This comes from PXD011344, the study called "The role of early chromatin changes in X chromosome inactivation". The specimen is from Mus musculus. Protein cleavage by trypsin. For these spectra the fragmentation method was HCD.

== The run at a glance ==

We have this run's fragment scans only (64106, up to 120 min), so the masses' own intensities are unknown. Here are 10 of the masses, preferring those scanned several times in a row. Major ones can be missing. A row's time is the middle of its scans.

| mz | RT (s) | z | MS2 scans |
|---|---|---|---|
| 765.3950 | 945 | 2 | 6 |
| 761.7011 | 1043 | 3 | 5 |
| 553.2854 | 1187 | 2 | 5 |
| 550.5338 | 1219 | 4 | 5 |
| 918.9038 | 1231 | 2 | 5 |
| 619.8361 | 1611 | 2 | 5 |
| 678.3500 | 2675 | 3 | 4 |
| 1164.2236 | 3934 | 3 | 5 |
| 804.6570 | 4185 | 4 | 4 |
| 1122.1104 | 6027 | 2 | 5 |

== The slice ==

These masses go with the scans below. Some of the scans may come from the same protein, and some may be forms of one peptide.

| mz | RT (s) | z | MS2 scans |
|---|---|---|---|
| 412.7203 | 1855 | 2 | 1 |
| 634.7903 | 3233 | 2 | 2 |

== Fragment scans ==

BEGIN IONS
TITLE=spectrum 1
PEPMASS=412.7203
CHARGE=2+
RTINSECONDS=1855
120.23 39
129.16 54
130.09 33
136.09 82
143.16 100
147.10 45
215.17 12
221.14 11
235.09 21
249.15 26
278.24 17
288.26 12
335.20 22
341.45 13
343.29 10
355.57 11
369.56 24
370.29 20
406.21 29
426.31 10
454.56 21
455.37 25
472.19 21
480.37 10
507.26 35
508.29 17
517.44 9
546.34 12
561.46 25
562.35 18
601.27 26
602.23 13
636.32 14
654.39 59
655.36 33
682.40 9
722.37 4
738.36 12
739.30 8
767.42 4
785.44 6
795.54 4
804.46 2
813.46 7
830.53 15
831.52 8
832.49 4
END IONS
Candidate peptides: {"GLFTAGMK": "fairly confident"}
Protein: Phosphatidate cytidylyltransferase, mitochondrial (Tamm41, Q3TUH1)
Labelled peaks:
406.21: y(4)
507.26: y(5)
636.32: y(6)-H2O
767.42: y(7)

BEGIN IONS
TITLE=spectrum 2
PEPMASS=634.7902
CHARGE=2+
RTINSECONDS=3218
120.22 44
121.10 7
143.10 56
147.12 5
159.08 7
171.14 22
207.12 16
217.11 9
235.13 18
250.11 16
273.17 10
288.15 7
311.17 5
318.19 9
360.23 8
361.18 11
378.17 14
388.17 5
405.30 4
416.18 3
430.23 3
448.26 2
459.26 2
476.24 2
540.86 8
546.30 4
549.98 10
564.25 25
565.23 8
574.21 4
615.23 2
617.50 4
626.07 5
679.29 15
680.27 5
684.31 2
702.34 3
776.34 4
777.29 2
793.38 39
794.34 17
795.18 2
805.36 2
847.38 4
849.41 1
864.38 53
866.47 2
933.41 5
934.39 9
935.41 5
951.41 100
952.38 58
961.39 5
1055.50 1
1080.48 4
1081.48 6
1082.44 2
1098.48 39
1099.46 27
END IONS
Candidate peptides: {"GLFSANDWQCK": "confident"}
Protein: Zinc finger Ran-binding domain-containing protein 2 (Zranb2, Q9R020)
Labelled peaks:
147.12: y(1)
318.19: b(3)
378.17: y(3)
388.17: y(6)-H2O++
448.26: a(5)
476.24: b(5)
564.25: y(4)
679.29: y(5)
776.34: y(6)-NH3
847.38: y(7)-NH3
864.38: y(7)
933.41: y(8)-H2O
934.39: y(8)-NH3
935.41: y(8)-NH3 M+1
951.41: y(8)
1080.48: y(9)-H2O
1081.48: y(9)-NH3
1098.48: y(9)

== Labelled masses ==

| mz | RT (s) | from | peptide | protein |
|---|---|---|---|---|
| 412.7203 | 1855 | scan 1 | GLFTAGMK | Tamm41 |
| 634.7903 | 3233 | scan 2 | GLFSANDWQCK | Zranb2 |